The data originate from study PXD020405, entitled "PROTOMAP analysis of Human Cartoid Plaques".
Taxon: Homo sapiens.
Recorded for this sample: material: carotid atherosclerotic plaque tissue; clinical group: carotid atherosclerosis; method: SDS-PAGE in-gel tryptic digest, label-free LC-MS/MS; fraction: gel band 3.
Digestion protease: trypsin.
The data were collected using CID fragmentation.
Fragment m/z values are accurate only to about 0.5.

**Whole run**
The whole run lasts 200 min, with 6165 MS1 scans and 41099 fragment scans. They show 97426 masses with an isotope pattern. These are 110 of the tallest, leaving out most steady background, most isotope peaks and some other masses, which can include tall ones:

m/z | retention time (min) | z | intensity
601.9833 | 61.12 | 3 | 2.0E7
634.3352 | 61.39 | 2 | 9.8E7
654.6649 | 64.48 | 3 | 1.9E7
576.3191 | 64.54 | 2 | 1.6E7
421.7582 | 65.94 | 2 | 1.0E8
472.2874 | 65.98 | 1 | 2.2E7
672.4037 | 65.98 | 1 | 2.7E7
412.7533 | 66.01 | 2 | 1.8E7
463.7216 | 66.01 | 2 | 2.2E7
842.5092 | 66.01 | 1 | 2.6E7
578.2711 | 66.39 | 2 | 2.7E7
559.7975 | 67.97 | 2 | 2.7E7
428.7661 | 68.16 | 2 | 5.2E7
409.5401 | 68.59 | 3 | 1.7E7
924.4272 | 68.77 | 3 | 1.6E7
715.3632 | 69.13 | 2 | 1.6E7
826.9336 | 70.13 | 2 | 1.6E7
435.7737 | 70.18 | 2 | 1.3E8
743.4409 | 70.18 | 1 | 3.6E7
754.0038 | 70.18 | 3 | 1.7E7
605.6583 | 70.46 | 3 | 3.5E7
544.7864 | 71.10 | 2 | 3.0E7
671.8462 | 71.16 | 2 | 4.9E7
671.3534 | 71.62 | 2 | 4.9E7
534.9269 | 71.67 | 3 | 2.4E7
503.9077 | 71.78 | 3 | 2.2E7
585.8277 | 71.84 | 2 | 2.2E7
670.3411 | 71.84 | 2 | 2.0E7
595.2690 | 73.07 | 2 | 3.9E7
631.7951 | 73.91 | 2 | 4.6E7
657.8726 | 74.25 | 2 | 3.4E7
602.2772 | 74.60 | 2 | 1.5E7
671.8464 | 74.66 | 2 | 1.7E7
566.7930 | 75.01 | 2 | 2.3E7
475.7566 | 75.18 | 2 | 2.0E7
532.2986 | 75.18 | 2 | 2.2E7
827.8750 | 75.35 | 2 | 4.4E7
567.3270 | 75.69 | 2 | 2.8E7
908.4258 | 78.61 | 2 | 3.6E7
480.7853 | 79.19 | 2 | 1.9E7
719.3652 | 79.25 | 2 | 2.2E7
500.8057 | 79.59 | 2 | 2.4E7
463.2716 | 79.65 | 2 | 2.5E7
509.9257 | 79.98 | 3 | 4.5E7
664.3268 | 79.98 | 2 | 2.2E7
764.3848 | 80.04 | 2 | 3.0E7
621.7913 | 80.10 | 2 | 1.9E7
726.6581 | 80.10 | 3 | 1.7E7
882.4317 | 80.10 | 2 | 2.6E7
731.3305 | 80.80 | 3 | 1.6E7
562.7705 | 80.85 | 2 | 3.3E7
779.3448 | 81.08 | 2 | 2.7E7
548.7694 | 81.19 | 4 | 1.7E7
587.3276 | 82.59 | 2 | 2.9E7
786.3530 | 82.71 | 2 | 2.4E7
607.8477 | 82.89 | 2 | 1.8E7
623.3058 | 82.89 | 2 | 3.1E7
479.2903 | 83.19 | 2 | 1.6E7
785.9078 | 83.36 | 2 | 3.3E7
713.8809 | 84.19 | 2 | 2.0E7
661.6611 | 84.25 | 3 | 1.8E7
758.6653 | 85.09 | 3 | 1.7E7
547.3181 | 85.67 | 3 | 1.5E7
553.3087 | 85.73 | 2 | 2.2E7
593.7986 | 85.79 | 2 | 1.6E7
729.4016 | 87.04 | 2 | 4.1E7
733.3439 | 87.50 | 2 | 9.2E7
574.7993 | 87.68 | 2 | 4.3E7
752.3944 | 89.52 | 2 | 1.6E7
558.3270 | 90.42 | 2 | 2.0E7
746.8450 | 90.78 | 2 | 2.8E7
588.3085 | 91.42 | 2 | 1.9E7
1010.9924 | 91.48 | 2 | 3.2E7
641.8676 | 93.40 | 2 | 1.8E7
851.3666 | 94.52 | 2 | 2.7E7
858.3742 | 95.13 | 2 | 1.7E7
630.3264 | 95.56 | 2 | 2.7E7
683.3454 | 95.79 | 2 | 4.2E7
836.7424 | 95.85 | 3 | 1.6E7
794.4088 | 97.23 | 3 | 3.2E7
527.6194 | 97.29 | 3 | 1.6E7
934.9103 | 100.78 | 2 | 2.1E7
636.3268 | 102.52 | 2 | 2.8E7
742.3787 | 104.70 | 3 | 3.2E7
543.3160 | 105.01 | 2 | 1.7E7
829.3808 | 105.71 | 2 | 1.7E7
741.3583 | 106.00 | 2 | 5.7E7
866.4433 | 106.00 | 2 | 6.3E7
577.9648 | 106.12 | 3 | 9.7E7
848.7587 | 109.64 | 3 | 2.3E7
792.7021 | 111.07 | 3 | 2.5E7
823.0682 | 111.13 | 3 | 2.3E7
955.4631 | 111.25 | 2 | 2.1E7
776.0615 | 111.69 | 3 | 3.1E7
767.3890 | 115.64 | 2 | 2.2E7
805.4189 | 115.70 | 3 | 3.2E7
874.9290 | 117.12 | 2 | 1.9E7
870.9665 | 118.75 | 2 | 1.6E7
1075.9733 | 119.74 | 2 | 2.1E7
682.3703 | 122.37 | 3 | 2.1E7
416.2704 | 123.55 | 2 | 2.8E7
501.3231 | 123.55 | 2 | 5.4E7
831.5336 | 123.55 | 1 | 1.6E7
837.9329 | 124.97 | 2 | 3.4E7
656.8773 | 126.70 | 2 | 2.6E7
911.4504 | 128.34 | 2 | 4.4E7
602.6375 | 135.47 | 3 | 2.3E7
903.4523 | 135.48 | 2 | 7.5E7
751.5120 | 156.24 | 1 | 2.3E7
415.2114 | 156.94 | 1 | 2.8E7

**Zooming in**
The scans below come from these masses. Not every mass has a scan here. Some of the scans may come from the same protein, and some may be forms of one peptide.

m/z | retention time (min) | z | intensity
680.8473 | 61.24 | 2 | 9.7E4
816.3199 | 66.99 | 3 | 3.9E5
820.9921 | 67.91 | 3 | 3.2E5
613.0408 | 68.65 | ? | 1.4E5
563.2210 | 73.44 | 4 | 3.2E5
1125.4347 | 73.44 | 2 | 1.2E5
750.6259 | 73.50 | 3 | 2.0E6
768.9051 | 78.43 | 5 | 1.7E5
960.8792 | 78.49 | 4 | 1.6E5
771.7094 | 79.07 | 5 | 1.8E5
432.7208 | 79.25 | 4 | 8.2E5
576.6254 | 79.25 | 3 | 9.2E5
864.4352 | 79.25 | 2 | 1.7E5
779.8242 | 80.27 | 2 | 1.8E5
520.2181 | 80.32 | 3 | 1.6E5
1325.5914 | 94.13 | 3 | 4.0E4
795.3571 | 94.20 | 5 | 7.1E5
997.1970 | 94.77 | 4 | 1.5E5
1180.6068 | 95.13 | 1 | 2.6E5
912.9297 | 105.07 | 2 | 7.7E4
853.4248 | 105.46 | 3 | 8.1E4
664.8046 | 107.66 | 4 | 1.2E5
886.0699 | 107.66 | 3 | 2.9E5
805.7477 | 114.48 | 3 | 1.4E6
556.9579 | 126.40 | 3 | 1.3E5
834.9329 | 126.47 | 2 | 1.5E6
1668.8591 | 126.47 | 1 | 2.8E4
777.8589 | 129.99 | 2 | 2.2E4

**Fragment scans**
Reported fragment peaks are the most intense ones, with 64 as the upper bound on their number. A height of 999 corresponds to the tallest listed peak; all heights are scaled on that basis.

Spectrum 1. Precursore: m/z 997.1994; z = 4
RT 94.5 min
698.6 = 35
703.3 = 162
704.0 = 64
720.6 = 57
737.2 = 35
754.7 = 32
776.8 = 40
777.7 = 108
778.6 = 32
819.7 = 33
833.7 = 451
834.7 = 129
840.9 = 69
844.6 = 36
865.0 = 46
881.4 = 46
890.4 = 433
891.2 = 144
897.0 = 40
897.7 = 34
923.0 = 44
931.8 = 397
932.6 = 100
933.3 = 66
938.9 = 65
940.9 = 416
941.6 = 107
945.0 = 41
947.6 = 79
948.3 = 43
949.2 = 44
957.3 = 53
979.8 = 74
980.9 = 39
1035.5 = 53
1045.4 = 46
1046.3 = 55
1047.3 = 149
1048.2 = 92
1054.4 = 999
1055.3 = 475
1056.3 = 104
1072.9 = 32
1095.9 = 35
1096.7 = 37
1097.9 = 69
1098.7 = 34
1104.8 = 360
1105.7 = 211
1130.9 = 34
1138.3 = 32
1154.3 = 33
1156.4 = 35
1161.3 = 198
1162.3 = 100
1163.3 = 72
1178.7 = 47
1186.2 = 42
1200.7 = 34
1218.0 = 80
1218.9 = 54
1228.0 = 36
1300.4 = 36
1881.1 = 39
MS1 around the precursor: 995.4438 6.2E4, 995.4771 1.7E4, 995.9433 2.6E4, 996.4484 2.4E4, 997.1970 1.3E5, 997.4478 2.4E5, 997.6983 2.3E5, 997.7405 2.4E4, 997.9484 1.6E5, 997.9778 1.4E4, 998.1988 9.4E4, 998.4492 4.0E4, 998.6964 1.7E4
Proposed peptides: unidentified

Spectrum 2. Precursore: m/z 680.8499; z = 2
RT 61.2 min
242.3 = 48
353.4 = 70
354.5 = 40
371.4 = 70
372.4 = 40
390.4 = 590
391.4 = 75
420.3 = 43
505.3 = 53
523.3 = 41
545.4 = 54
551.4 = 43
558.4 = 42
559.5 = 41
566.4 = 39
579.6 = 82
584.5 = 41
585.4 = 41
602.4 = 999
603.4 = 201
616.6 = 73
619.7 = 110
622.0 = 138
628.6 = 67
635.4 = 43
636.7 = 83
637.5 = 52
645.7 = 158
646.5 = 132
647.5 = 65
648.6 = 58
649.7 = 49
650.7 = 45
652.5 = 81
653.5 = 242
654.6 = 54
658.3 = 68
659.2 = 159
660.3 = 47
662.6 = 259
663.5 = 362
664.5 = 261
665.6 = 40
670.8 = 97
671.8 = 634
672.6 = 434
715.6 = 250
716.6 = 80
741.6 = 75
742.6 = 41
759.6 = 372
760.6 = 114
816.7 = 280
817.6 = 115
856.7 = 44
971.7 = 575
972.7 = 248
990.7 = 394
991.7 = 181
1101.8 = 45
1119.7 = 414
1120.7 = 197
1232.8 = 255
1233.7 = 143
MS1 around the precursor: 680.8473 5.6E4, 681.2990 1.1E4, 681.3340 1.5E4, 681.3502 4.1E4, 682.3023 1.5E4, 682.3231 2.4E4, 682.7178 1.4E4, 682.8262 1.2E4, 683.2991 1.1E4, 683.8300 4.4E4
Proposed peptides: {"KLEC[Propionamide]TLPDGTGR": "90%"}
From: Nidogen-2 (NID2, Q14112)
Annotated peaks: 242.3: b2 | 353.4: b3-H2O | 371.4: b3 | 390.4: y4 | 391.4: y4 M+1 | 505.3: y5 | 545.4: b4 | 584.5: y6-H2O | 602.4: y6 | 603.4: y6 M+1 | 628.6: b5-H2O | 646.5: b5 | 647.5: b5 M+1 | 671.8: prec-H2O²⁺ | 715.6: y7 | 716.6: y7 M+1 | 741.6: b6-H2O | 759.6: b6 | 760.6: b6 M+1 | 816.7: y8 | 817.6: y8 M+1 | 856.7: b7 | 971.7: b8 | 972.7: b8 M+1 | 990.7: y9 | 991.7: y9 M+1 | 1119.7: y10 | 1120.7: y10 M+1 | 1232.8: y11 | 1233.7: y11 M+1

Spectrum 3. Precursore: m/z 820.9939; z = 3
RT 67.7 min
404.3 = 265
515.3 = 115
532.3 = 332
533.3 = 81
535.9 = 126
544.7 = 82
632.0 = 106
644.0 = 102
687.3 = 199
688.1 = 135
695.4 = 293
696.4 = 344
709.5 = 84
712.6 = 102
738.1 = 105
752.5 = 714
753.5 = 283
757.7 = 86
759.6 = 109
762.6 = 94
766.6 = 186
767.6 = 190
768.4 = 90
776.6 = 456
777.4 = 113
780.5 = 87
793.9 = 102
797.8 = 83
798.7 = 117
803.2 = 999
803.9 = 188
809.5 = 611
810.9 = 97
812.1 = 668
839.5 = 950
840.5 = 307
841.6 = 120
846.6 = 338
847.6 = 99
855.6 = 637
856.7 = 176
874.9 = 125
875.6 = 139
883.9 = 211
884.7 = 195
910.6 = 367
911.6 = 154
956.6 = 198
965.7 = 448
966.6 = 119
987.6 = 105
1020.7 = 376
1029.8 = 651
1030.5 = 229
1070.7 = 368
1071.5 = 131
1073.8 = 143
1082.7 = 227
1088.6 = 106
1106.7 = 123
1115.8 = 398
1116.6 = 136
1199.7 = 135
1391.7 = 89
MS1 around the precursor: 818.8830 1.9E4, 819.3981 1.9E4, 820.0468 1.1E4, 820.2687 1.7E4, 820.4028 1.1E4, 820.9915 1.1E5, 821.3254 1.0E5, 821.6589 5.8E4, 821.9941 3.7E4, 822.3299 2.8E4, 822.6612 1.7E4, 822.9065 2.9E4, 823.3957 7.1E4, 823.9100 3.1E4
Proposed peptides: {"C[Carbamidomethyl]HPGTGVDYTC[Propionamide]EC[Carbamidomethyl]ASGYQGDGR": "90%"}
From: Nidogen-2 (NID2, Q14112)
Annotated peaks: 404.3: y4 | 515.3: y5-NH3 | 532.3: y5 | 533.3: y5 M+1 | 535.9: y10²⁺ or b10-H2O²⁺ | 632.0: b11²⁺ | 687.3: y12²⁺ or b12-H2O²⁺ | 695.4: y6 | 696.4: b12²⁺ | 709.5: b7 | 738.1: y13²⁺ | 752.5: y7 | 753.5: y7 M+1 | 767.6: b13-H2O²⁺ | 776.6: b13²⁺ | 803.2: b14-H2O²⁺ | 812.1: b14²⁺ | 839.5: y8 | 840.5: y8 M+1 | 846.6: b15-H2O²⁺ | 855.6: b15²⁺ | 883.9: b16²⁺ | 910.6: y9 | 911.6: y9 M+1 | 956.6: b17-H2O²⁺ | 965.7: b17²⁺ | 987.6: b9 | 1020.7: b18-H2O²⁺ | 1029.8: b18²⁺ | 1070.7: y10 | 1071.5: y10 M+1 | 1082.7: y20²⁺ | 1088.6: b10 | 1106.7: b20-H2O²⁺ | 1115.8: b20²⁺ | 1199.7: y11 | 1391.7: b12

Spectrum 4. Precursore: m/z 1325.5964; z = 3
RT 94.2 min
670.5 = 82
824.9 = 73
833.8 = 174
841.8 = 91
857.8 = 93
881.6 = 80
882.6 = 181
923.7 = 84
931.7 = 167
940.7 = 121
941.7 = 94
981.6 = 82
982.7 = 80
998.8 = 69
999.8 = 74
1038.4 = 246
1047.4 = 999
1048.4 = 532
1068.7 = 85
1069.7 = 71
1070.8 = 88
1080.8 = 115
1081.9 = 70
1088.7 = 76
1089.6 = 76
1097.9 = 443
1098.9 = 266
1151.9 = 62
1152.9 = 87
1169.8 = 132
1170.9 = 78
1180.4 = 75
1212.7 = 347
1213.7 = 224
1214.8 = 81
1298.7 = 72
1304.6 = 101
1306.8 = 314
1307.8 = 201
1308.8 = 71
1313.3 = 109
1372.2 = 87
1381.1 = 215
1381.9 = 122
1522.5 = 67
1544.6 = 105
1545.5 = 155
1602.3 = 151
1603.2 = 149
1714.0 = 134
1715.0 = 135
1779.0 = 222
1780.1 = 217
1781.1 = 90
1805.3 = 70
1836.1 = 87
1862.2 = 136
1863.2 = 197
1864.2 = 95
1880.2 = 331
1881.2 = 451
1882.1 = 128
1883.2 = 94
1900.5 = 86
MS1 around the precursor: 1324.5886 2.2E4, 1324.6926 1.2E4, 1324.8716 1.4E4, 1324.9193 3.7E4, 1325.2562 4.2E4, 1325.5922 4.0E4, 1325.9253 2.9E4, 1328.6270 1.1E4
Proposed peptides: {"SGYEFADDRHTC[Carbamidomethyl]ILITPPAN[Deamidated]PC[Carbamidomethyl]EDGSHTC[Carbamidomethyl]APAGQAR via the M+2 peak": "85%", "another sequence or form": "15%"}
From: Nidogen-2 (NID2, Q14112)
Annotated peaks: 670.5: y7 | 833.8: b14²⁺ | 857.8: y16²⁺ | 931.7: y9 | 940.7: b16²⁺ | 1047.4: y20²⁺ | 1068.7: y10 | 1069.7: y10 M+1 | 1097.9: y21²⁺ | 1212.7: y12 | 1213.7: y12 M+1 | 1602.3: y29²⁺ | 1714.0: y16 | 1715.0: y16 M+1 | 1779.0: b15 | 1780.1: b15 M+1 | 1862.2: b16-H2O | 1880.2: b16 | 1881.2: b16 M+1

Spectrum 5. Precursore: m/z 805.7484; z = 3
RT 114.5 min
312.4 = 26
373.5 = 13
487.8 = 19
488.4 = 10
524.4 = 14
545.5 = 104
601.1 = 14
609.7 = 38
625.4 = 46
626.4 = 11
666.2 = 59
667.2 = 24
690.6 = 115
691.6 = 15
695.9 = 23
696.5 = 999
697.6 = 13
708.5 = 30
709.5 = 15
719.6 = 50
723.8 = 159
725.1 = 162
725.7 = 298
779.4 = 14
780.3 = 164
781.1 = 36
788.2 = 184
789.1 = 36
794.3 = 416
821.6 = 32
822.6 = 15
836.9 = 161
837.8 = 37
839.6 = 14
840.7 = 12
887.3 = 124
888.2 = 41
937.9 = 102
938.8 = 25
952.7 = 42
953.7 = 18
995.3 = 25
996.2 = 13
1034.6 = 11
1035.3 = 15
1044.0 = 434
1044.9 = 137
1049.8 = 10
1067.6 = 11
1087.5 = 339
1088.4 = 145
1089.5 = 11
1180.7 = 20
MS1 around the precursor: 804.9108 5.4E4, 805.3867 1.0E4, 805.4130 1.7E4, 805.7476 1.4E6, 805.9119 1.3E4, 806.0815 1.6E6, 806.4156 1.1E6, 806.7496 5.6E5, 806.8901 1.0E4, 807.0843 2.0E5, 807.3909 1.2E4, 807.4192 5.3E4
Proposed peptides: {"EISPDTTLLDLQN[Deamidated]NDISELRK": "50%", "EISPDTTLLDLQNN[Deamidated]DISELRK": "30%", "EISPDTTLLDLQ[Deamidated]NNDISELRK": "5%"}
From: Biglycan (BGN, P21810)
Annotated peaks (first sequence): 545.5: y4 or y9²⁺ | 609.7: y10²⁺ | 666.2: y11²⁺ | 696.5: y18³⁺ | 723.8: y12²⁺ | 725.1: y19³⁺ | 780.3: y13²⁺ | 836.9: y14²⁺ | 887.3: y15²⁺ | 937.9: y16²⁺ | 995.3: y17²⁺ | 1044.0: y18²⁺ | 1087.5: y19²⁺

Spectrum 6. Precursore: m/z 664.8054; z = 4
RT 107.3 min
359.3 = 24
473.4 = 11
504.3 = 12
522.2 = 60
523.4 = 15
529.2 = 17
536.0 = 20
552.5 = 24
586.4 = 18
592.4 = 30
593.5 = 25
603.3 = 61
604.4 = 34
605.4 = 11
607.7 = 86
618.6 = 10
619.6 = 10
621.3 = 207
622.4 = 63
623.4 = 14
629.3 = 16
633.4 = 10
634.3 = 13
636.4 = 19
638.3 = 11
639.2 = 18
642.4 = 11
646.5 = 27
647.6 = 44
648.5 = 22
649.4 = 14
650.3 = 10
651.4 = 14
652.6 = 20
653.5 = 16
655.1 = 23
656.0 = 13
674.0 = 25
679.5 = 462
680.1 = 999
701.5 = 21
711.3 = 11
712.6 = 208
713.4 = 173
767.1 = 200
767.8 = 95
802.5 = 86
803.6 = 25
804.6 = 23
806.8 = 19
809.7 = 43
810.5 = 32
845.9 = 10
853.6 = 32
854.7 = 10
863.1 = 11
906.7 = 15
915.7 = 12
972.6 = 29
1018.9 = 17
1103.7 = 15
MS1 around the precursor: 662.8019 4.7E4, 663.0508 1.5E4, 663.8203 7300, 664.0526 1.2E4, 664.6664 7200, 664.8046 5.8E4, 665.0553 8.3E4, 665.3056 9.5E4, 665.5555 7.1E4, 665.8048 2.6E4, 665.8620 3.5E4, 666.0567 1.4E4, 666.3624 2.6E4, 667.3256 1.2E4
Proposed peptides: {"DDQYVPQC[Carbamidomethyl]DDLGHFIPLQC[Propionamide]HGK": "35%", "another sequence or form": "65%"}
From: Nidogen-2 (NID2, Q14112), if the peptide is right
Annotated peaks: 359.3: b3 | 522.2: b4 | 523.4: b4 M+1 | 603.3: b5-H2O | 621.3: b5 | 622.4: b5 M+1 | 679.5: y17³⁺ | 701.5: b6-NH3 | 712.6: y18³⁺ | 767.1: y19³⁺ | 809.7: y20³⁺ | 853.6: y7 | 854.7: y7 M+1

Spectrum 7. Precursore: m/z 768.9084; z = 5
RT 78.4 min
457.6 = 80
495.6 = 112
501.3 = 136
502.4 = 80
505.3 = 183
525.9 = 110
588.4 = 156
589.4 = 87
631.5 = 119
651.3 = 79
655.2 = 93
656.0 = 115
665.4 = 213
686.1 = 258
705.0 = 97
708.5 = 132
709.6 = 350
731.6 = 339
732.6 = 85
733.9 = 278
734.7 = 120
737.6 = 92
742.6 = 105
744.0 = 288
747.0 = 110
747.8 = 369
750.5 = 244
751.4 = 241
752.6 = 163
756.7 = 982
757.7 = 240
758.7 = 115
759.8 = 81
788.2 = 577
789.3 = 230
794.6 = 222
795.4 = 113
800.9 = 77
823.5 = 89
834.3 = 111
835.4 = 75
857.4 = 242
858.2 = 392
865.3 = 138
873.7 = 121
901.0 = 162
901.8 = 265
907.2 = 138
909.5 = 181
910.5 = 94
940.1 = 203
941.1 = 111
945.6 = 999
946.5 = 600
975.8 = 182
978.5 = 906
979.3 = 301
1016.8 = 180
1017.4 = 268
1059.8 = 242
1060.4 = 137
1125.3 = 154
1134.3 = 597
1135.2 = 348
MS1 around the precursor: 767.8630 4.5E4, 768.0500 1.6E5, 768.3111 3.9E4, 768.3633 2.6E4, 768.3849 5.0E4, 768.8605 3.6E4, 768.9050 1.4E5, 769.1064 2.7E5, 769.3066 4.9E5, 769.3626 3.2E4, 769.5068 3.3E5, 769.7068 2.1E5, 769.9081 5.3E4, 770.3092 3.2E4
Proposed peptides: {"C[Carbamidomethyl]VHHGGSTFSC[Carbamidomethyl]AC[Carbamidomethyl]LPGYAGDGHQC[Carbamidomethyl]TDVDEC[Carbamidomethyl]SENR": "90%"}
From: Nidogen-2 (NID2, Q14112)
Annotated peaks: 505.3: y4 | 651.3: b12²⁺ | 665.4: y5 | 731.6: b21³⁺ or b13²⁺ | 756.7: y20³⁺ or y12²⁺ | 788.2: b14²⁺ or y21-H2O³⁺ | 909.5: y7 | 910.5: y7 M+1 | 1134.3: y20²⁺

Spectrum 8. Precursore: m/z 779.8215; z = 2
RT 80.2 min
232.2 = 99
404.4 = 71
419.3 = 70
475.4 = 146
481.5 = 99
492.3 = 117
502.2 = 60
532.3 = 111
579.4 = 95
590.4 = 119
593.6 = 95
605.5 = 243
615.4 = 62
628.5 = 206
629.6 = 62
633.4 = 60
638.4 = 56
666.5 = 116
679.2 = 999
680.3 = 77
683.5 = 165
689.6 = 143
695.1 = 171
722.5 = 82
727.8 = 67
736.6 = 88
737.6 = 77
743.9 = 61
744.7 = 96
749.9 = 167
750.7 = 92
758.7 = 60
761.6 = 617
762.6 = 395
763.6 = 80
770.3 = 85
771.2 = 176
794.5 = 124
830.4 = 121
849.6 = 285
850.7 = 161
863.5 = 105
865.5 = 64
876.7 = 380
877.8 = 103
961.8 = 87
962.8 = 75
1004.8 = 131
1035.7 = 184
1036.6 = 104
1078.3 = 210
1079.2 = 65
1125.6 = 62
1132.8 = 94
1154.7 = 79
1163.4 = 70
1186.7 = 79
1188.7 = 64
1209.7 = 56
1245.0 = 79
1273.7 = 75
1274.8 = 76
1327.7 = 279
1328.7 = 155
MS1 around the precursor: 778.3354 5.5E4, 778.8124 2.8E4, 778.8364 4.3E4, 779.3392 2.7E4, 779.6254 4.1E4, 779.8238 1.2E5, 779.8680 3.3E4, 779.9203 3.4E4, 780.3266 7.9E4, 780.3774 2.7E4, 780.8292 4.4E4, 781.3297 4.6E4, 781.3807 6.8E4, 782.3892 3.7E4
Proposed peptides: {"SDFC[Propionamide]WC[Carbamidomethyl]VDKDGR": "90%"}
From: Nidogen-2 (NID2, Q14112)
Annotated peaks: 232.2: y2 | 475.4: y4 | 590.4: y5 | 605.5: y9²⁺ | 679.2: y10²⁺ | 689.6: y6 | 736.6: y11²⁺ | 771.2: prec-H2O²⁺ | 849.6: y7 | 850.7: y7 M+1 | 1035.7: y8 | 1036.6: y8 M+1 | 1209.7: y9 | 1327.7: b10 | 1328.7: b10 M+1

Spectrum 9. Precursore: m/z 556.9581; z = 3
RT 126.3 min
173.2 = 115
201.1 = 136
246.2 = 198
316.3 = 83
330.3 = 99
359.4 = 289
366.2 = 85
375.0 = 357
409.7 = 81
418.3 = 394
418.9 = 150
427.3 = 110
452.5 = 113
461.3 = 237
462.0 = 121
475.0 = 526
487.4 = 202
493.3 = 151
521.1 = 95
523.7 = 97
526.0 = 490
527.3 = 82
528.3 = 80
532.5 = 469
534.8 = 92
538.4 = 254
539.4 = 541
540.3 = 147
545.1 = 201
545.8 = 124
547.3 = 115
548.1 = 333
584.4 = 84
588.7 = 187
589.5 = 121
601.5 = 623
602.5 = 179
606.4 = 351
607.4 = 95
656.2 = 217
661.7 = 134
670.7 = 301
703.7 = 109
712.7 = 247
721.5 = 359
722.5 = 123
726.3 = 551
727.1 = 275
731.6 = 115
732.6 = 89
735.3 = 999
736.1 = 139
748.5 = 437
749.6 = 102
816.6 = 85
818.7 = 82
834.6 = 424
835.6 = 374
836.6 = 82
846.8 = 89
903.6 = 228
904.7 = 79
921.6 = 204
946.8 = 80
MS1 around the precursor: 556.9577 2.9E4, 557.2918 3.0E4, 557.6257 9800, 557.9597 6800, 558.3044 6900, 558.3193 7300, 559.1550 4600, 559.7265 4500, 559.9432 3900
Proposed peptides: {"SLEYLDLSFNQIAR": "99%"}
From: Lumican (LUM, P51884)
Annotated peaks: 246.2: y2 | 330.3: b3 | 359.4: y3 | 375.0: y6²⁺ | 452.5: b8-H2O²⁺ | 461.3: b8²⁺ | 475.0: y8²⁺ | 487.4: y4 | 493.3: b4 | 526.0: b9-H2O²⁺ | 532.5: y9²⁺ | 534.8: b9²⁺ | 584.4: y5-NH3 | 601.5: y5 | 602.5: y5 M+1 | 606.4: b5 | 607.4: b5 M+1 | 656.2: b11²⁺ | 670.7: y11²⁺ | 703.7: b12-H2O²⁺ | 712.7: b12²⁺ | 721.5: b6 | 722.5: b6 M+1 | 735.3: y12²⁺ | 748.5: y6 | 749.6: y6 M+1 | 816.6: b7-H2O | 834.6: b7 | 903.6: b8-H2O | 904.7: b8-H2O M+1 | 921.6: b8

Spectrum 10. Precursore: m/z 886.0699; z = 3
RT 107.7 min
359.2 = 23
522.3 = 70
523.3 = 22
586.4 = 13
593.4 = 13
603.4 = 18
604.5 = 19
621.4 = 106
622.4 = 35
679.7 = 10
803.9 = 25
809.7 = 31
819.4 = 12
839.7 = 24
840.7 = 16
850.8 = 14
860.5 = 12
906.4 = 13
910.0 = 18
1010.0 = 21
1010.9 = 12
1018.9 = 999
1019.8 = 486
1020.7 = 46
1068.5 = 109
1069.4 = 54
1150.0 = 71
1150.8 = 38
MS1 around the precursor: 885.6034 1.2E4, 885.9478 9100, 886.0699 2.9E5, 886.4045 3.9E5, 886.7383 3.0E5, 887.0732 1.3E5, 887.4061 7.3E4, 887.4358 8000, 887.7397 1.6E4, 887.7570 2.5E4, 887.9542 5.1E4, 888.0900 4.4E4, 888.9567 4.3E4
Proposed peptides: {"DDQYVPQC[Propionamide]DDLGHFIPLQC[Carbamidomethyl]HGK": "35%", "another sequence or form": "65%"}
From: Nidogen-2 (NID2, Q14112), if the peptide is right
Annotated peaks: 359.2: b3 | 522.3: b4 | 523.3: b4 M+1 | 621.4: b5 | 622.4: b5 M+1 | 809.7: y20³⁺ | 839.7: y7 | 840.7: y7 M+1 | 1018.9: y17²⁺ | 1068.5: y18²⁺

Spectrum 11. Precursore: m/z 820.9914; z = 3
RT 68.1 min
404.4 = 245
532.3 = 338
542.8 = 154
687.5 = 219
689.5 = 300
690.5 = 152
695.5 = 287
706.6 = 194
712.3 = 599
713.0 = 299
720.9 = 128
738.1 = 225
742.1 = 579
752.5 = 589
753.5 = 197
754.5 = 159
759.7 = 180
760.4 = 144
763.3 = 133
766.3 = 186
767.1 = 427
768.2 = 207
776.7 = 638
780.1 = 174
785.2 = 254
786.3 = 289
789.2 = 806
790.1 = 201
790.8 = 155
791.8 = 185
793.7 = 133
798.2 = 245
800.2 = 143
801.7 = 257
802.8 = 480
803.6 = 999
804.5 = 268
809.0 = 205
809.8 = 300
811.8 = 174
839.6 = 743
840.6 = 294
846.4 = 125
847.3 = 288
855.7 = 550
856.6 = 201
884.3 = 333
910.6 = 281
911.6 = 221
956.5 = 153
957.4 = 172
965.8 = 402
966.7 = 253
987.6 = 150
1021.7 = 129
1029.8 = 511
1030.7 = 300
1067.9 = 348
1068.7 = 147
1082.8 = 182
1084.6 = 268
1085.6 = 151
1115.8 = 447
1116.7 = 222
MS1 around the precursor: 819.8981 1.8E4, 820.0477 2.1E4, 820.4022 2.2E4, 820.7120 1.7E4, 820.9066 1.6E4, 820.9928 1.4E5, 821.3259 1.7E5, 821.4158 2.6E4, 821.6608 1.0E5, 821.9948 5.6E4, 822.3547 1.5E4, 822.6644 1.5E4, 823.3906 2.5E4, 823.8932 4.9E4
The same precursor as scan 3 and at about the same time. A modification may sit on another residue here, which would move the fragments between the two sites. The peaks in common include that scan's b20²⁺, y4, y6, y7, y8, y9, y13²⁺ and y20²⁺.
Proposed peptides: {"C[Carbamidomethyl]HPGTGVDYTC[Carbamidomethyl]EC[Propionamide]ASGYQGDGR": "90%"}
From: Nidogen-2 (NID2, Q14112)
Annotated peaks: 404.4: y4 | 687.5: y12²⁺ | 689.5: b12²⁺ | 695.5: y6 | 738.1: y13²⁺ | 752.5: y7 | 753.5: y7 M+1 | 776.7: b13²⁺ | 839.6: y8 | 840.6: y8 M+1 | 855.7: b15²⁺ | 884.3: b16²⁺ | 910.6: y9 | 956.5: b17-H2O²⁺ | 965.8: b17²⁺ | 987.6: b9 | 1029.8: b18²⁺ | 1082.8: y20²⁺ | 1084.6: y10 | 1085.6: y10 M+1 | 1115.8: b20²⁺

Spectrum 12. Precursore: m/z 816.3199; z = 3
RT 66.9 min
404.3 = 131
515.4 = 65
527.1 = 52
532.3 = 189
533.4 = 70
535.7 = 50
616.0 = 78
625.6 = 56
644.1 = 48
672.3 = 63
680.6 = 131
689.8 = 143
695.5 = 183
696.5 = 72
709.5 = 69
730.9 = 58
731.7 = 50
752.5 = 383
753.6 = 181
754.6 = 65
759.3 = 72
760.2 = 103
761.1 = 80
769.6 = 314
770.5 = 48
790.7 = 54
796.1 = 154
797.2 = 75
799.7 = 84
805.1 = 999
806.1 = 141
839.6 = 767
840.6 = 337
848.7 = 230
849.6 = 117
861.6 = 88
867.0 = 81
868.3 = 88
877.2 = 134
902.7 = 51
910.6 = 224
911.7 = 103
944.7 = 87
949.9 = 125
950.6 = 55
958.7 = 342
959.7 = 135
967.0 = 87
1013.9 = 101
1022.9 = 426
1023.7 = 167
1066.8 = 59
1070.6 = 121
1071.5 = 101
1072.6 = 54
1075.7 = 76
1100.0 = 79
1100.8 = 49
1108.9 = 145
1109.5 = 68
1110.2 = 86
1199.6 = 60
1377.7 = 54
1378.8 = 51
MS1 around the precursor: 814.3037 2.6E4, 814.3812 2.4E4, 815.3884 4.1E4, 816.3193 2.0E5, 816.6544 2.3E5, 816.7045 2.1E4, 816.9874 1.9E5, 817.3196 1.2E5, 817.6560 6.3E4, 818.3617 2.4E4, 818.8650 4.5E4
Against scan 11, the neutral mass is about 14.01 Da lighter. Shared peaks include scan 11's y4, y6, y7, y8 and y9. Shifted by that mass, divided by the ion's charge: scan 11's b13²⁺ to 769.6, b15²⁺ to 848.7, b16²⁺ to 877.2, b17²⁺ to 958.7, b18²⁺ to 1022.9.
Proposed peptides: {"C[Carbamidomethyl]HPGTGVDYTC[Carbamidomethyl]EC[Carbamidomethyl]ASGYQGDGR": "99%"}
From: Nidogen-2 (NID2, Q14112)
Annotated peaks: 404.3: y4 | 515.4: y5-NH3 | 532.3: y5 | 533.4: y5 M+1 | 616.0: b11-H2O²⁺ | 680.6: y12²⁺ or b12-H2O²⁺ | 695.5: y6 | 696.5: y6 M+1 | 709.5: b7 | 730.9: y13²⁺ | 752.5: y7 | 753.6: y7 M+1 | 769.6: b13²⁺ | 796.1: b14-H2O²⁺ | 805.1: b14²⁺ | 839.6: y8 | 840.6: y8 M+1 | 848.7: b15²⁺ | 868.3: b16-H2O²⁺ | 877.2: b16²⁺ | 910.6: y9 | 911.7: y9 M+1 | 958.7: b17²⁺ | 1022.9: b18²⁺ | 1070.6: y10 | 1071.5: y10 M+1 | 1075.7: y20²⁺ | 1108.9: b20²⁺ | 1199.6: y11 | 1377.7: b12 | 1378.8: b12 M+1

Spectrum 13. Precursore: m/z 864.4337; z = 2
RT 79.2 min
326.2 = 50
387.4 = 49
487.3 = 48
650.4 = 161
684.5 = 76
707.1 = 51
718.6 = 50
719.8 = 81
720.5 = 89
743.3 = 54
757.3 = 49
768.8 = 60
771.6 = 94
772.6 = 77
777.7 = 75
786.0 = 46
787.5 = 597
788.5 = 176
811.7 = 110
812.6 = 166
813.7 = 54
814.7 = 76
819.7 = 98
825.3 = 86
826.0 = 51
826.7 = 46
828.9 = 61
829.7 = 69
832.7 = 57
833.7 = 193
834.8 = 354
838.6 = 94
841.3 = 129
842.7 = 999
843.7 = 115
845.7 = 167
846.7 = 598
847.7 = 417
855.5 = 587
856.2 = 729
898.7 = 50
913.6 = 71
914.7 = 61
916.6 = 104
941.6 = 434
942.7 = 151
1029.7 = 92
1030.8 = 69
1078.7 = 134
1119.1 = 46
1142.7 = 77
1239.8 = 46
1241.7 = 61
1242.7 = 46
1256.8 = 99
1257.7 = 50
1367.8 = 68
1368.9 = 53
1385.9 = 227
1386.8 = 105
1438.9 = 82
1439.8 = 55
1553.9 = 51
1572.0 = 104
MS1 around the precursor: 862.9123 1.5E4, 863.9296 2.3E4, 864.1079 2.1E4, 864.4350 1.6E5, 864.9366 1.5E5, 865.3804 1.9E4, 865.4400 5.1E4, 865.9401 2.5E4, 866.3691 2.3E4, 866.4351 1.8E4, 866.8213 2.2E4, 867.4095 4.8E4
Proposed peptides: {"WRENLLEHYGGTPR": "99%"}
From: Nidogen-2 (NID2, Q14112)
Annotated peaks: 326.2: b2-NH3 | 487.3: y5 | 650.4: y6 | 684.5: y12-H2O²⁺ | 771.6: y13²⁺ | 787.5: y7 | 788.5: y7 M+1 | 812.6: b6 | 813.7: b6 M+1 | 855.5: prec-H2O²⁺ | 898.7: y8-H2O | 913.6: a7 | 916.6: y8 | 941.6: b7 | 942.7: b7 M+1 | 1029.7: y9 | 1030.8: y9 M+1 | 1078.7: b8 | 1142.7: y10 | 1239.8: y11-NH3 | 1241.7: b9 | 1242.7: b9 M+1 | 1256.8: y11 | 1257.7: y11 M+1 | 1367.8: y12-H2O | 1385.9: y12 | 1386.8: y12 M+1 | 1438.9: b12-H2O | 1553.9: b13

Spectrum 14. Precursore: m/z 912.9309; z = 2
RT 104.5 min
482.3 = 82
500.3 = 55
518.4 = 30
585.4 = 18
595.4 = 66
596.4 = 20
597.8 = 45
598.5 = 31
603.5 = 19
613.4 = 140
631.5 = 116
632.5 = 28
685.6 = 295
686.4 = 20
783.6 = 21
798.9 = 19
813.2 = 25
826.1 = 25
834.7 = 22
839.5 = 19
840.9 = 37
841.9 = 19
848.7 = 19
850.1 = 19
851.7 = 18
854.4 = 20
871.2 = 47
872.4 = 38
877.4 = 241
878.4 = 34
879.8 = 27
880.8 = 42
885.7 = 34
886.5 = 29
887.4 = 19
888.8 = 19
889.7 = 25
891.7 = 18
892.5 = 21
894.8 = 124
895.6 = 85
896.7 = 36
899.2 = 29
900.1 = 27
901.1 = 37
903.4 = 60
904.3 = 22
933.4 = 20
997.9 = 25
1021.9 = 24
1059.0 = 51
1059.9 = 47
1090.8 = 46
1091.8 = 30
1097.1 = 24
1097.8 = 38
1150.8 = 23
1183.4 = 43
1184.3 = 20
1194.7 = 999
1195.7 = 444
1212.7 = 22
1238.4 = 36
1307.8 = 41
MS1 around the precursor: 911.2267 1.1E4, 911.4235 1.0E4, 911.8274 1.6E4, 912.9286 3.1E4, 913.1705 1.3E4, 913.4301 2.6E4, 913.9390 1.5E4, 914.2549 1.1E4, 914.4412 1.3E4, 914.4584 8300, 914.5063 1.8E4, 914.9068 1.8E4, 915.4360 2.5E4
Proposed peptides: {"ISETSLPPD[Methyl]MYEC[Carbamidomethyl]LR": "30%", "another sequence or form": "70%"}
From: Lumican (LUM, P51884), if the peptide is right
Annotated peaks: 500.3: b5-H2O | 518.4: b5 | 613.4: b6-H2O | 631.5: b6 | 632.5: b6 M+1 | 854.4: y6-NH3 | 1194.7: y9 | 1195.7: y9 M+1 | 1307.8: y10

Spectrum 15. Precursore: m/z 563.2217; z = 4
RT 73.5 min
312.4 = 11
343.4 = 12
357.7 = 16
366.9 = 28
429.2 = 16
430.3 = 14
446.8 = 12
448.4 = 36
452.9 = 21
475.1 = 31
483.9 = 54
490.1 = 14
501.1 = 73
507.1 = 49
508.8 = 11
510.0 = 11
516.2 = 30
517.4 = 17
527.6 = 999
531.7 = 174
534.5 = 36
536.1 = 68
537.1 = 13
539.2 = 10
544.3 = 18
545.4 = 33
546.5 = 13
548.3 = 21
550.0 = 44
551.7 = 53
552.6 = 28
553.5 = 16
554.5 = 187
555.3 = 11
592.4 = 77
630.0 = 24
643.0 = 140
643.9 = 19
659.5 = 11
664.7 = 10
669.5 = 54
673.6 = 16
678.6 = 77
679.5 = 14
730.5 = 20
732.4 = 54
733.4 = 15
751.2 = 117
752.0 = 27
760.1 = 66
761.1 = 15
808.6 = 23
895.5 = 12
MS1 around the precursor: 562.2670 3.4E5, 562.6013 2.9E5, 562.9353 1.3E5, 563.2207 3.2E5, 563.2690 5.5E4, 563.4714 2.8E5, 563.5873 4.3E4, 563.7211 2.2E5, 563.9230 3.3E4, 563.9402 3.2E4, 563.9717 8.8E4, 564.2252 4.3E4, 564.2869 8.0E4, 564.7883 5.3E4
Proposed peptides: {"HAFC[Carbamidomethyl]TDYATGFC[Carbamidomethyl]C[Carbamidomethyl]HC[Carbamidomethyl]QSK": "99%"}
From: Nidogen-2 (NID2, Q14112)
Annotated peaks: 483.9: b8²⁺ | 516.2: b4 | 534.5: b9²⁺ | 592.4: y9²⁺ | 643.0: y10²⁺ | 678.6: y11²⁺ | 732.4: b6 | 733.4: b6 M+1 | 751.2: y12-H2O²⁺ or y12-NH3²⁺

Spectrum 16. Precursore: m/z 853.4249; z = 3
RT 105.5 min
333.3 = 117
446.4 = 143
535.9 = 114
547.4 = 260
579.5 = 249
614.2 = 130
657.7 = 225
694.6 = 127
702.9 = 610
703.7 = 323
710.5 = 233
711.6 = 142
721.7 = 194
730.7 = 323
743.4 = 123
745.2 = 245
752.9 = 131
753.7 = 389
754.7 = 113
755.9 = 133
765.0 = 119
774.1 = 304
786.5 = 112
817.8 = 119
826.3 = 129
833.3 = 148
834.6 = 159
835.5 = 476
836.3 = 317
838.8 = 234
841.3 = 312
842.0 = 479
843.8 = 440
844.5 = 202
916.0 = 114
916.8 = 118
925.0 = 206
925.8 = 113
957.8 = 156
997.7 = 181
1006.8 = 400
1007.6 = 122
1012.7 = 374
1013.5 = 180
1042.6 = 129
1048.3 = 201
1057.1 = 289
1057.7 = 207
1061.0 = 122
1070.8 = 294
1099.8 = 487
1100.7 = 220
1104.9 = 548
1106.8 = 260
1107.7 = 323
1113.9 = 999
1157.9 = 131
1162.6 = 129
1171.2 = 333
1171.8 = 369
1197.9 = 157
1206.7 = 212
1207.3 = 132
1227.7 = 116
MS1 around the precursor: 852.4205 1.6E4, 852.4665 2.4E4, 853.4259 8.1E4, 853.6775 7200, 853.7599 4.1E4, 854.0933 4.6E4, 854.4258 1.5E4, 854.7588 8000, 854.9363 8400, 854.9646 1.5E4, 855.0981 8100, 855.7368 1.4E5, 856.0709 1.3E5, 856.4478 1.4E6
Proposed peptides: {"GMTRPLSTLISSSQSC[Propionamide]QYTLDAK": "90%"}
From: Apolipoprotein B-100 (APOB, P04114)
Annotated peaks: 333.3: y3 | 446.4: y4 or b4 | 547.4: y5 | 579.5: b11²⁺ | 657.7: b13-H2O²⁺ or y11²⁺ | 710.5: y6 | 721.7: b14-H2O²⁺ | 730.7: b14²⁺ | 743.4: b7 | 745.2: y13²⁺ | 774.1: b15²⁺ | 838.8: y7 | 925.0: b17²⁺ | 957.8: b9 | 997.7: b18-H2O²⁺ | 1006.8: b18²⁺ | 1012.7: y8 | 1013.5: y8 M+1 | 1048.3: b19-H2O²⁺ or y19-H2O²⁺ | 1057.1: y19²⁺ or b19²⁺ | 1070.8: b10 | 1099.8: y9 | 1100.7: y9 M+1 | 1104.9: b20-H2O²⁺ | 1113.9: b20²⁺ | 1157.9: b11 | 1171.2: b21²⁺ | 1197.9: b22-H2O²⁺ | 1206.7: b22²⁺ | 1227.7: y10

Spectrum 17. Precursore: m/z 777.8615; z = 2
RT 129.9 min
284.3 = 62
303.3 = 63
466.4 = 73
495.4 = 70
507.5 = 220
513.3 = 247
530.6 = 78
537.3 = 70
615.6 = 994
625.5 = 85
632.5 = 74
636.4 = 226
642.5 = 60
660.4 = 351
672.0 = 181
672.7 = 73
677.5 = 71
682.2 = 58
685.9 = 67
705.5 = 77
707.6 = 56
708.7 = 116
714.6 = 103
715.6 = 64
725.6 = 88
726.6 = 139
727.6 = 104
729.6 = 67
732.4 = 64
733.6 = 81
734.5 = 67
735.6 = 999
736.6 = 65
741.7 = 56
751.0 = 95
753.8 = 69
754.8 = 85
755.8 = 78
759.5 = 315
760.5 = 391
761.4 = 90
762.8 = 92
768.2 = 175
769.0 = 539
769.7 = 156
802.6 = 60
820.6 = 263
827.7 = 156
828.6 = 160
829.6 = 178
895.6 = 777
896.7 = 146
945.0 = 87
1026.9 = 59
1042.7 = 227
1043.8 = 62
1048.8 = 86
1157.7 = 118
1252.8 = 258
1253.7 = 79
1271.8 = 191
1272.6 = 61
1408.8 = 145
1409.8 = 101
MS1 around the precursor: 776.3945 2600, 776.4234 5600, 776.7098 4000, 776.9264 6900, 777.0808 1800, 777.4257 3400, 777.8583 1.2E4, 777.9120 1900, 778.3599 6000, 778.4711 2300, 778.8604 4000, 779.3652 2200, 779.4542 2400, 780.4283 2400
Proposed peptides: {"[Formyl]-VGVNDFC[Carbamidomethyl]PMGFGVK": "85%", "another sequence or form": "15%"}
From: Biglycan (BGN, P21810)
Annotated peaks: 284.3: b3 | 303.3: y3 | 495.4: b5-H2O | 507.5: y5 | 513.3: b5 | 632.5: a6 | 636.4: y11²⁺ | 642.5: b6-H2O | 660.4: b6 | 685.9: y12²⁺ | 705.5: y13-H2O²⁺ | 714.6: y13²⁺ | 735.6: y7 | 736.6: y7 M+1 | 769.0: prec-H2O²⁺ | 802.6: b7-H2O | 820.6: b7 | 895.6: y8 | 896.7: y8 M+1 | 1042.7: y9 | 1043.8: y9 M+1 | 1157.7: y10 | 1252.8: b11 | 1271.8: y11 | 1272.6: y11 M+1 | 1408.8: b13

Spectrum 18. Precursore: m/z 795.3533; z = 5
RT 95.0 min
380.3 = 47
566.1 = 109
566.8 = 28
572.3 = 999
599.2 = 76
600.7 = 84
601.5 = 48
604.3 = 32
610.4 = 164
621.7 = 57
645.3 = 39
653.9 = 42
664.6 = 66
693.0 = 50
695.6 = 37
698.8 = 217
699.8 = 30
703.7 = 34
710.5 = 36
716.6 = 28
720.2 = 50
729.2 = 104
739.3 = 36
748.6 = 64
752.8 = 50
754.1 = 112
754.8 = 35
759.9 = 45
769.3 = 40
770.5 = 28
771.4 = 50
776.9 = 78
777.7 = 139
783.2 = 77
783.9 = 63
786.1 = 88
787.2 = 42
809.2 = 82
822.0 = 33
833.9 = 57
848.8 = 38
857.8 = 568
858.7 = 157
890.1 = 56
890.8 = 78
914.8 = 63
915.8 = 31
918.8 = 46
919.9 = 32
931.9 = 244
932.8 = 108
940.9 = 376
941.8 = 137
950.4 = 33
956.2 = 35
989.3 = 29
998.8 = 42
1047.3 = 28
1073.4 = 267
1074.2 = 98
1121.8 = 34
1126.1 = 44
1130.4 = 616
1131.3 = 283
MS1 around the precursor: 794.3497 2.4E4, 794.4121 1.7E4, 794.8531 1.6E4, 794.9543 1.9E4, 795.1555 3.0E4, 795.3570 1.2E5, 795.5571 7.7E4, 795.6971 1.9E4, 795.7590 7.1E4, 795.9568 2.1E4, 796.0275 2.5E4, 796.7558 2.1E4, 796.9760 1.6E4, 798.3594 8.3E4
Proposed peptides: {"SGYEFADDRHTC[Carbamidomethyl]ILITPPAN[Deamidated]PC[Carbamidomethyl]EDGSHTC[Carbamidomethyl]APAGQAR": "40%", "SGYEFADDRHTC[Carbamidomethyl]ILITPPANPC[Carbamidomethyl]EDGSHTC[Carbamidomethyl]APAGQ[Deamidated]AR": "20%", "another sequence or form": "40%"}
From: Nidogen-2 (NID2, Q14112), if the peptide is right
Annotated peaks (first sequence): 566.1: b5-H2O | 599.2: y6 | 698.8: y20³⁺ | 729.2: y14²⁺ | 754.1: b20³⁺ | 809.2: y15²⁺ | 857.8: y16²⁺ | 940.9: b16²⁺ | 950.4: y18²⁺ | 1073.4: b19²⁺ | 1130.4: b20²⁺

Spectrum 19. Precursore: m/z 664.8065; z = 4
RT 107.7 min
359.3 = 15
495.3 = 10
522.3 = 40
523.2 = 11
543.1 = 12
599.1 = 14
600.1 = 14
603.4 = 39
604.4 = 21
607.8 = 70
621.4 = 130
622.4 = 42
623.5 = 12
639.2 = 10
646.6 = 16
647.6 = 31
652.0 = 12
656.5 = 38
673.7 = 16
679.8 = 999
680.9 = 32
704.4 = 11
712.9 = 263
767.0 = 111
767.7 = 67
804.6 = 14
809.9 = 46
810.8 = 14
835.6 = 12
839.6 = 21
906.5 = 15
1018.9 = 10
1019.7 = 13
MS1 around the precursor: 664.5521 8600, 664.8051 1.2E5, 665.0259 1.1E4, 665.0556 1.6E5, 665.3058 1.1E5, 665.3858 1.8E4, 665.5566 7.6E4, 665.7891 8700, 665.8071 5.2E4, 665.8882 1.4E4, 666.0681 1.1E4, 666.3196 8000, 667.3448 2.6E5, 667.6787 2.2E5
Proposed peptides: {"DDQYVPQC[Propionamide]DDLGHFIPLQC[Carbamidomethyl]HGK": "35%", "another sequence or form": "65%"}
From: Nidogen-2 (NID2, Q14112), if the peptide is right
Annotated peaks: 522.3: b4 | 523.2: b4 M+1 | 603.4: b5-H2O | 621.4: b5 | 622.4: b5 M+1 | 647.6: y11²⁺ | 767.0: y19³⁺ | 839.6: y7

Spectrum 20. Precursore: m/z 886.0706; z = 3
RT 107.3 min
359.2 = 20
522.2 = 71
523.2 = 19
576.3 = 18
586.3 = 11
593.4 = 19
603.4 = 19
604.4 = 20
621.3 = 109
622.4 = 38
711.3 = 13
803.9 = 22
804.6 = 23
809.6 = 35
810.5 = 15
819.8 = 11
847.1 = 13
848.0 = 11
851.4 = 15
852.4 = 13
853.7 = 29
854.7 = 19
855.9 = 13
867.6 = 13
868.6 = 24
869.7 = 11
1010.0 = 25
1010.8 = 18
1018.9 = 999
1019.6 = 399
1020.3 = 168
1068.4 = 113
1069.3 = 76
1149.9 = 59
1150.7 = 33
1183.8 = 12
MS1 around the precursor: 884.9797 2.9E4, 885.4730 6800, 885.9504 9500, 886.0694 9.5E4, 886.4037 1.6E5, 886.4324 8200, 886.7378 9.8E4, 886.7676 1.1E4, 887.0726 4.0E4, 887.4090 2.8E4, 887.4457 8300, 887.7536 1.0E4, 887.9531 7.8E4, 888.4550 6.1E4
Proposed peptides: {"DDQYVPQC[Carbamidomethyl]DDLGHFIPLQC[Propionamide]HGK": "35%", "another sequence or form": "65%"}
From: Nidogen-2 (NID2, Q14112), if the peptide is right
Annotated peaks: 359.2: b3 | 522.2: b4 | 523.2: b4 M+1 | 621.3: b5 | 622.4: b5 M+1 | 809.6: y20³⁺ | 853.7: y7 | 854.7: y7 M+1 | 1018.9: y17²⁺ | 1068.4: y18²⁺

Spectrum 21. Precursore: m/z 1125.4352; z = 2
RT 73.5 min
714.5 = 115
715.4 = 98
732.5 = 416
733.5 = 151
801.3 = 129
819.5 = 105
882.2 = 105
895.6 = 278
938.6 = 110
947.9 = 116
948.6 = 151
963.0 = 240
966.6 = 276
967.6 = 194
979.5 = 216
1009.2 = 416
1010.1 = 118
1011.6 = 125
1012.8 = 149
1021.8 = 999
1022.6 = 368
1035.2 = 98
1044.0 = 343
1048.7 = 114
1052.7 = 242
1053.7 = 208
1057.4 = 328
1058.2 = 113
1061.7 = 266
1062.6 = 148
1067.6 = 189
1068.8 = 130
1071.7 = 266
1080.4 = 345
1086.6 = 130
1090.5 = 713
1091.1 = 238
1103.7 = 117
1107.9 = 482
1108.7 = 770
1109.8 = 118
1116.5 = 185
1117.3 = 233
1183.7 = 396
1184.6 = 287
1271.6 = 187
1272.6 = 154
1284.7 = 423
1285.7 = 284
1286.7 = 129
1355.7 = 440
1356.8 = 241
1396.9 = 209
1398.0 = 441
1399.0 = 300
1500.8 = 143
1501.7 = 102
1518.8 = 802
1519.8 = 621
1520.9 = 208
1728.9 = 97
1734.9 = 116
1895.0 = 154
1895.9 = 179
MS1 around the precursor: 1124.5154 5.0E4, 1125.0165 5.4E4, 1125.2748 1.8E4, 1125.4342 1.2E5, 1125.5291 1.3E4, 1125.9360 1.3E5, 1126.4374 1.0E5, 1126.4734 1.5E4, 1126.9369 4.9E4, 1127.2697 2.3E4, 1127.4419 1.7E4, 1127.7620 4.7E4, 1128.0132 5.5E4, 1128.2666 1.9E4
Proposed peptides: {"HAFC[Carbamidomethyl]TDYATGFC[Carbamidomethyl]C[Carbamidomethyl]HC[Carbamidomethyl]QSK": "99%"}
From: Nidogen-2 (NID2, Q14112)
Annotated peaks: 714.5: b6-H2O | 732.5: b6 | 733.5: b6 M+1 | 819.5: y6 | 895.6: b7 | 938.6: a8 | 948.6: b8-H2O | 966.6: b8 | 967.6: b8 M+1 | 979.5: y7 | 1009.2: b16²⁺ | 1021.8: y16²⁺ | 1052.7: b17²⁺ | 1057.4: y17²⁺ | 1067.6: b9 | 1068.8: b9 M+1 | 1183.7: y9 | 1184.6: y9 M+1 | 1271.6: b11 | 1272.6: b11 M+1 | 1284.7: y10 | 1285.7: y10 M+1 | 1355.7: y11 | 1356.8: y11 M+1 | 1500.8: y12-H2O | 1518.8: y12 | 1519.8: y12 M+1 | 1728.9: b14 | 1734.9: y14 | 1895.0: y15 | 1895.9: y15 M+1

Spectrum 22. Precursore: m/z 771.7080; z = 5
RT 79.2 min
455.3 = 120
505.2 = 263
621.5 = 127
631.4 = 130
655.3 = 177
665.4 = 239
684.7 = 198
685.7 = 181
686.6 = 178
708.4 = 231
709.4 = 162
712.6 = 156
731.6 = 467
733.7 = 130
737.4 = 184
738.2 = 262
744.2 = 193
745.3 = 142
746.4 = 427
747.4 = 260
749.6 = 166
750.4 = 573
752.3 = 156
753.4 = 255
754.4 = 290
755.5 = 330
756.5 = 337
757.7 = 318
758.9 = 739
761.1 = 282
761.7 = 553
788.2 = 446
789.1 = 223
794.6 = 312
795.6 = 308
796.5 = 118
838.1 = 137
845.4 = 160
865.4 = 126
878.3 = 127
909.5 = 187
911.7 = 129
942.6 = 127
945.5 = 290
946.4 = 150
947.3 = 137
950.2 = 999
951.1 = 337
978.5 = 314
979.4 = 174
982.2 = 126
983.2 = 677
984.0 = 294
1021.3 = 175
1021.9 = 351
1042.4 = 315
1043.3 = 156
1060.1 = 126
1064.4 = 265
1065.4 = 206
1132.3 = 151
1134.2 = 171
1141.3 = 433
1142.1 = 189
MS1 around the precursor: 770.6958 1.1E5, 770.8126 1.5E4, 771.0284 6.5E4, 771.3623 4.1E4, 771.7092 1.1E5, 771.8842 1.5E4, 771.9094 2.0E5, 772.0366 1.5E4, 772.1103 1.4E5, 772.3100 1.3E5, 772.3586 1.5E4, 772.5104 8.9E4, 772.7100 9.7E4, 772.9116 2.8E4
Proposed peptides: no confident match

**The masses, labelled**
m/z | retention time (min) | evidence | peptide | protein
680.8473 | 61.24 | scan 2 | KLEC[Propionamide]TLPDGTGR | NID2
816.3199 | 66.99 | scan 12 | C[Carbamidomethyl]HPGTGVDYTC[Carbamidomethyl]EC[Carbamidomethyl]ASGYQGDGR | NID2
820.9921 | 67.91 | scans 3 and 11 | C[Carbamidomethyl]HPGTGVDYTC[Propionamide]EC[Carbamidomethyl]ASGYQGDGR | NID2
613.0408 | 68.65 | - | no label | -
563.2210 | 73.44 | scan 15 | HAFC[Carbamidomethyl]TDYATGFC[Carbamidomethyl]C[Carbamidomethyl]HC[Carbamidomethyl]QSK | NID2
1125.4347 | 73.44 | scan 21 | HAFC[Carbamidomethyl]TDYATGFC[Carbamidomethyl]C[Carbamidomethyl]HC[Carbamidomethyl]QSK | NID2
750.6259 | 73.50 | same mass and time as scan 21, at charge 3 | HAFC[Carbamidomethyl]TDYATGFC[Carbamidomethyl]C[Carbamidomethyl]HC[Carbamidomethyl]QSK | NID2
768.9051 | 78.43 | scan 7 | C[Carbamidomethyl]VHHGGSTFSC[Carbamidomethyl]AC[Carbamidomethyl]LPGYAGDGHQC[Carbamidomethyl]TDVDEC[Carbamidomethyl]SENR | NID2
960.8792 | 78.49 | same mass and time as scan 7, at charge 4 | C[Carbamidomethyl]VHHGGSTFSC[Carbamidomethyl]AC[Carbamidomethyl]LPGYAGDGHQC[Carbamidomethyl]TDVDEC[Carbamidomethyl]SENR | NID2
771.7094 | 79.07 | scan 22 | no label | -
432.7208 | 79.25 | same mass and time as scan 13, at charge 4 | WRENLLEHYGGTPR | NID2
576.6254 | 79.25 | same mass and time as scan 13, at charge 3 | WRENLLEHYGGTPR | NID2
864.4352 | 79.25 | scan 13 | WRENLLEHYGGTPR | NID2
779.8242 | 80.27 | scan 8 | SDFC[Propionamide]WC[Carbamidomethyl]VDKDGR | NID2
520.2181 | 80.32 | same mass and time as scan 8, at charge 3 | SDFC[Propionamide]WC[Carbamidomethyl]VDKDGR | NID2
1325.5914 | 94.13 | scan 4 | SGYEFADDRHTC[Carbamidomethyl]ILITPPAN[Deamidated]PC[Carbamidomethyl]EDGSHTC[Carbamidomethyl]APAGQAR via the M+2 peak | NID2
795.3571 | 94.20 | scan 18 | SGYEFADDRHTC[Carbamidomethyl]ILITPPAN[Deamidated]PC[Carbamidomethyl]EDGSHTC[Carbamidomethyl]APAGQAR (only a guess) | NID2, if the peptide is right
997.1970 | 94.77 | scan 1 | no label | -
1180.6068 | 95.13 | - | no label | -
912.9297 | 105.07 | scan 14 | ISETSLPPD[Methyl]MYEC[Carbamidomethyl]LR (only a guess) | LUM, if the peptide is right
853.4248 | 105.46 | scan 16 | GMTRPLSTLISSSQSC[Propionamide]QYTLDAK | APOB
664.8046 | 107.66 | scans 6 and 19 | DDQYVPQC[Carbamidomethyl]DDLGHFIPLQC[Propionamide]HGK (only a guess) | NID2, if the peptide is right
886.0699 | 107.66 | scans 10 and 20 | DDQYVPQC[Carbamidomethyl]DDLGHFIPLQC[Propionamide]HGK (only a guess) | NID2, if the peptide is right
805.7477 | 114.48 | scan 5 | EISPDTTLLDLQN[Deamidated]NDISELRK (site uncertain) | BGN
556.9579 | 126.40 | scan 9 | SLEYLDLSFNQIAR | LUM
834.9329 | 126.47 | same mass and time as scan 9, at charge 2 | SLEYLDLSFNQIAR | LUM
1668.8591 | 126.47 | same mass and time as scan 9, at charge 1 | SLEYLDLSFNQIAR | LUM
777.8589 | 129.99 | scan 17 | [Formyl]-VGVNDFC[Carbamidomethyl]PMGFGVK | BGN

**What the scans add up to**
- Scans 2, 3, 4, 7, 8, 11, 12, 13, 15 and 21: 7 peptides of Nidogen-2 (NID2, Q14112). These scans cover residues 498-515, 776-797, 831-900, 1022-1035, 1058-1069 and 1297-1308 of its 1375 residues. Scans 6, 10, 18, 19 and 20 may belong here too.
- Scans 5 and 17: 2 peptides of Biglycan (BGN, P21810). These scans cover residues 87-107 and 315-328 of its 368 residues.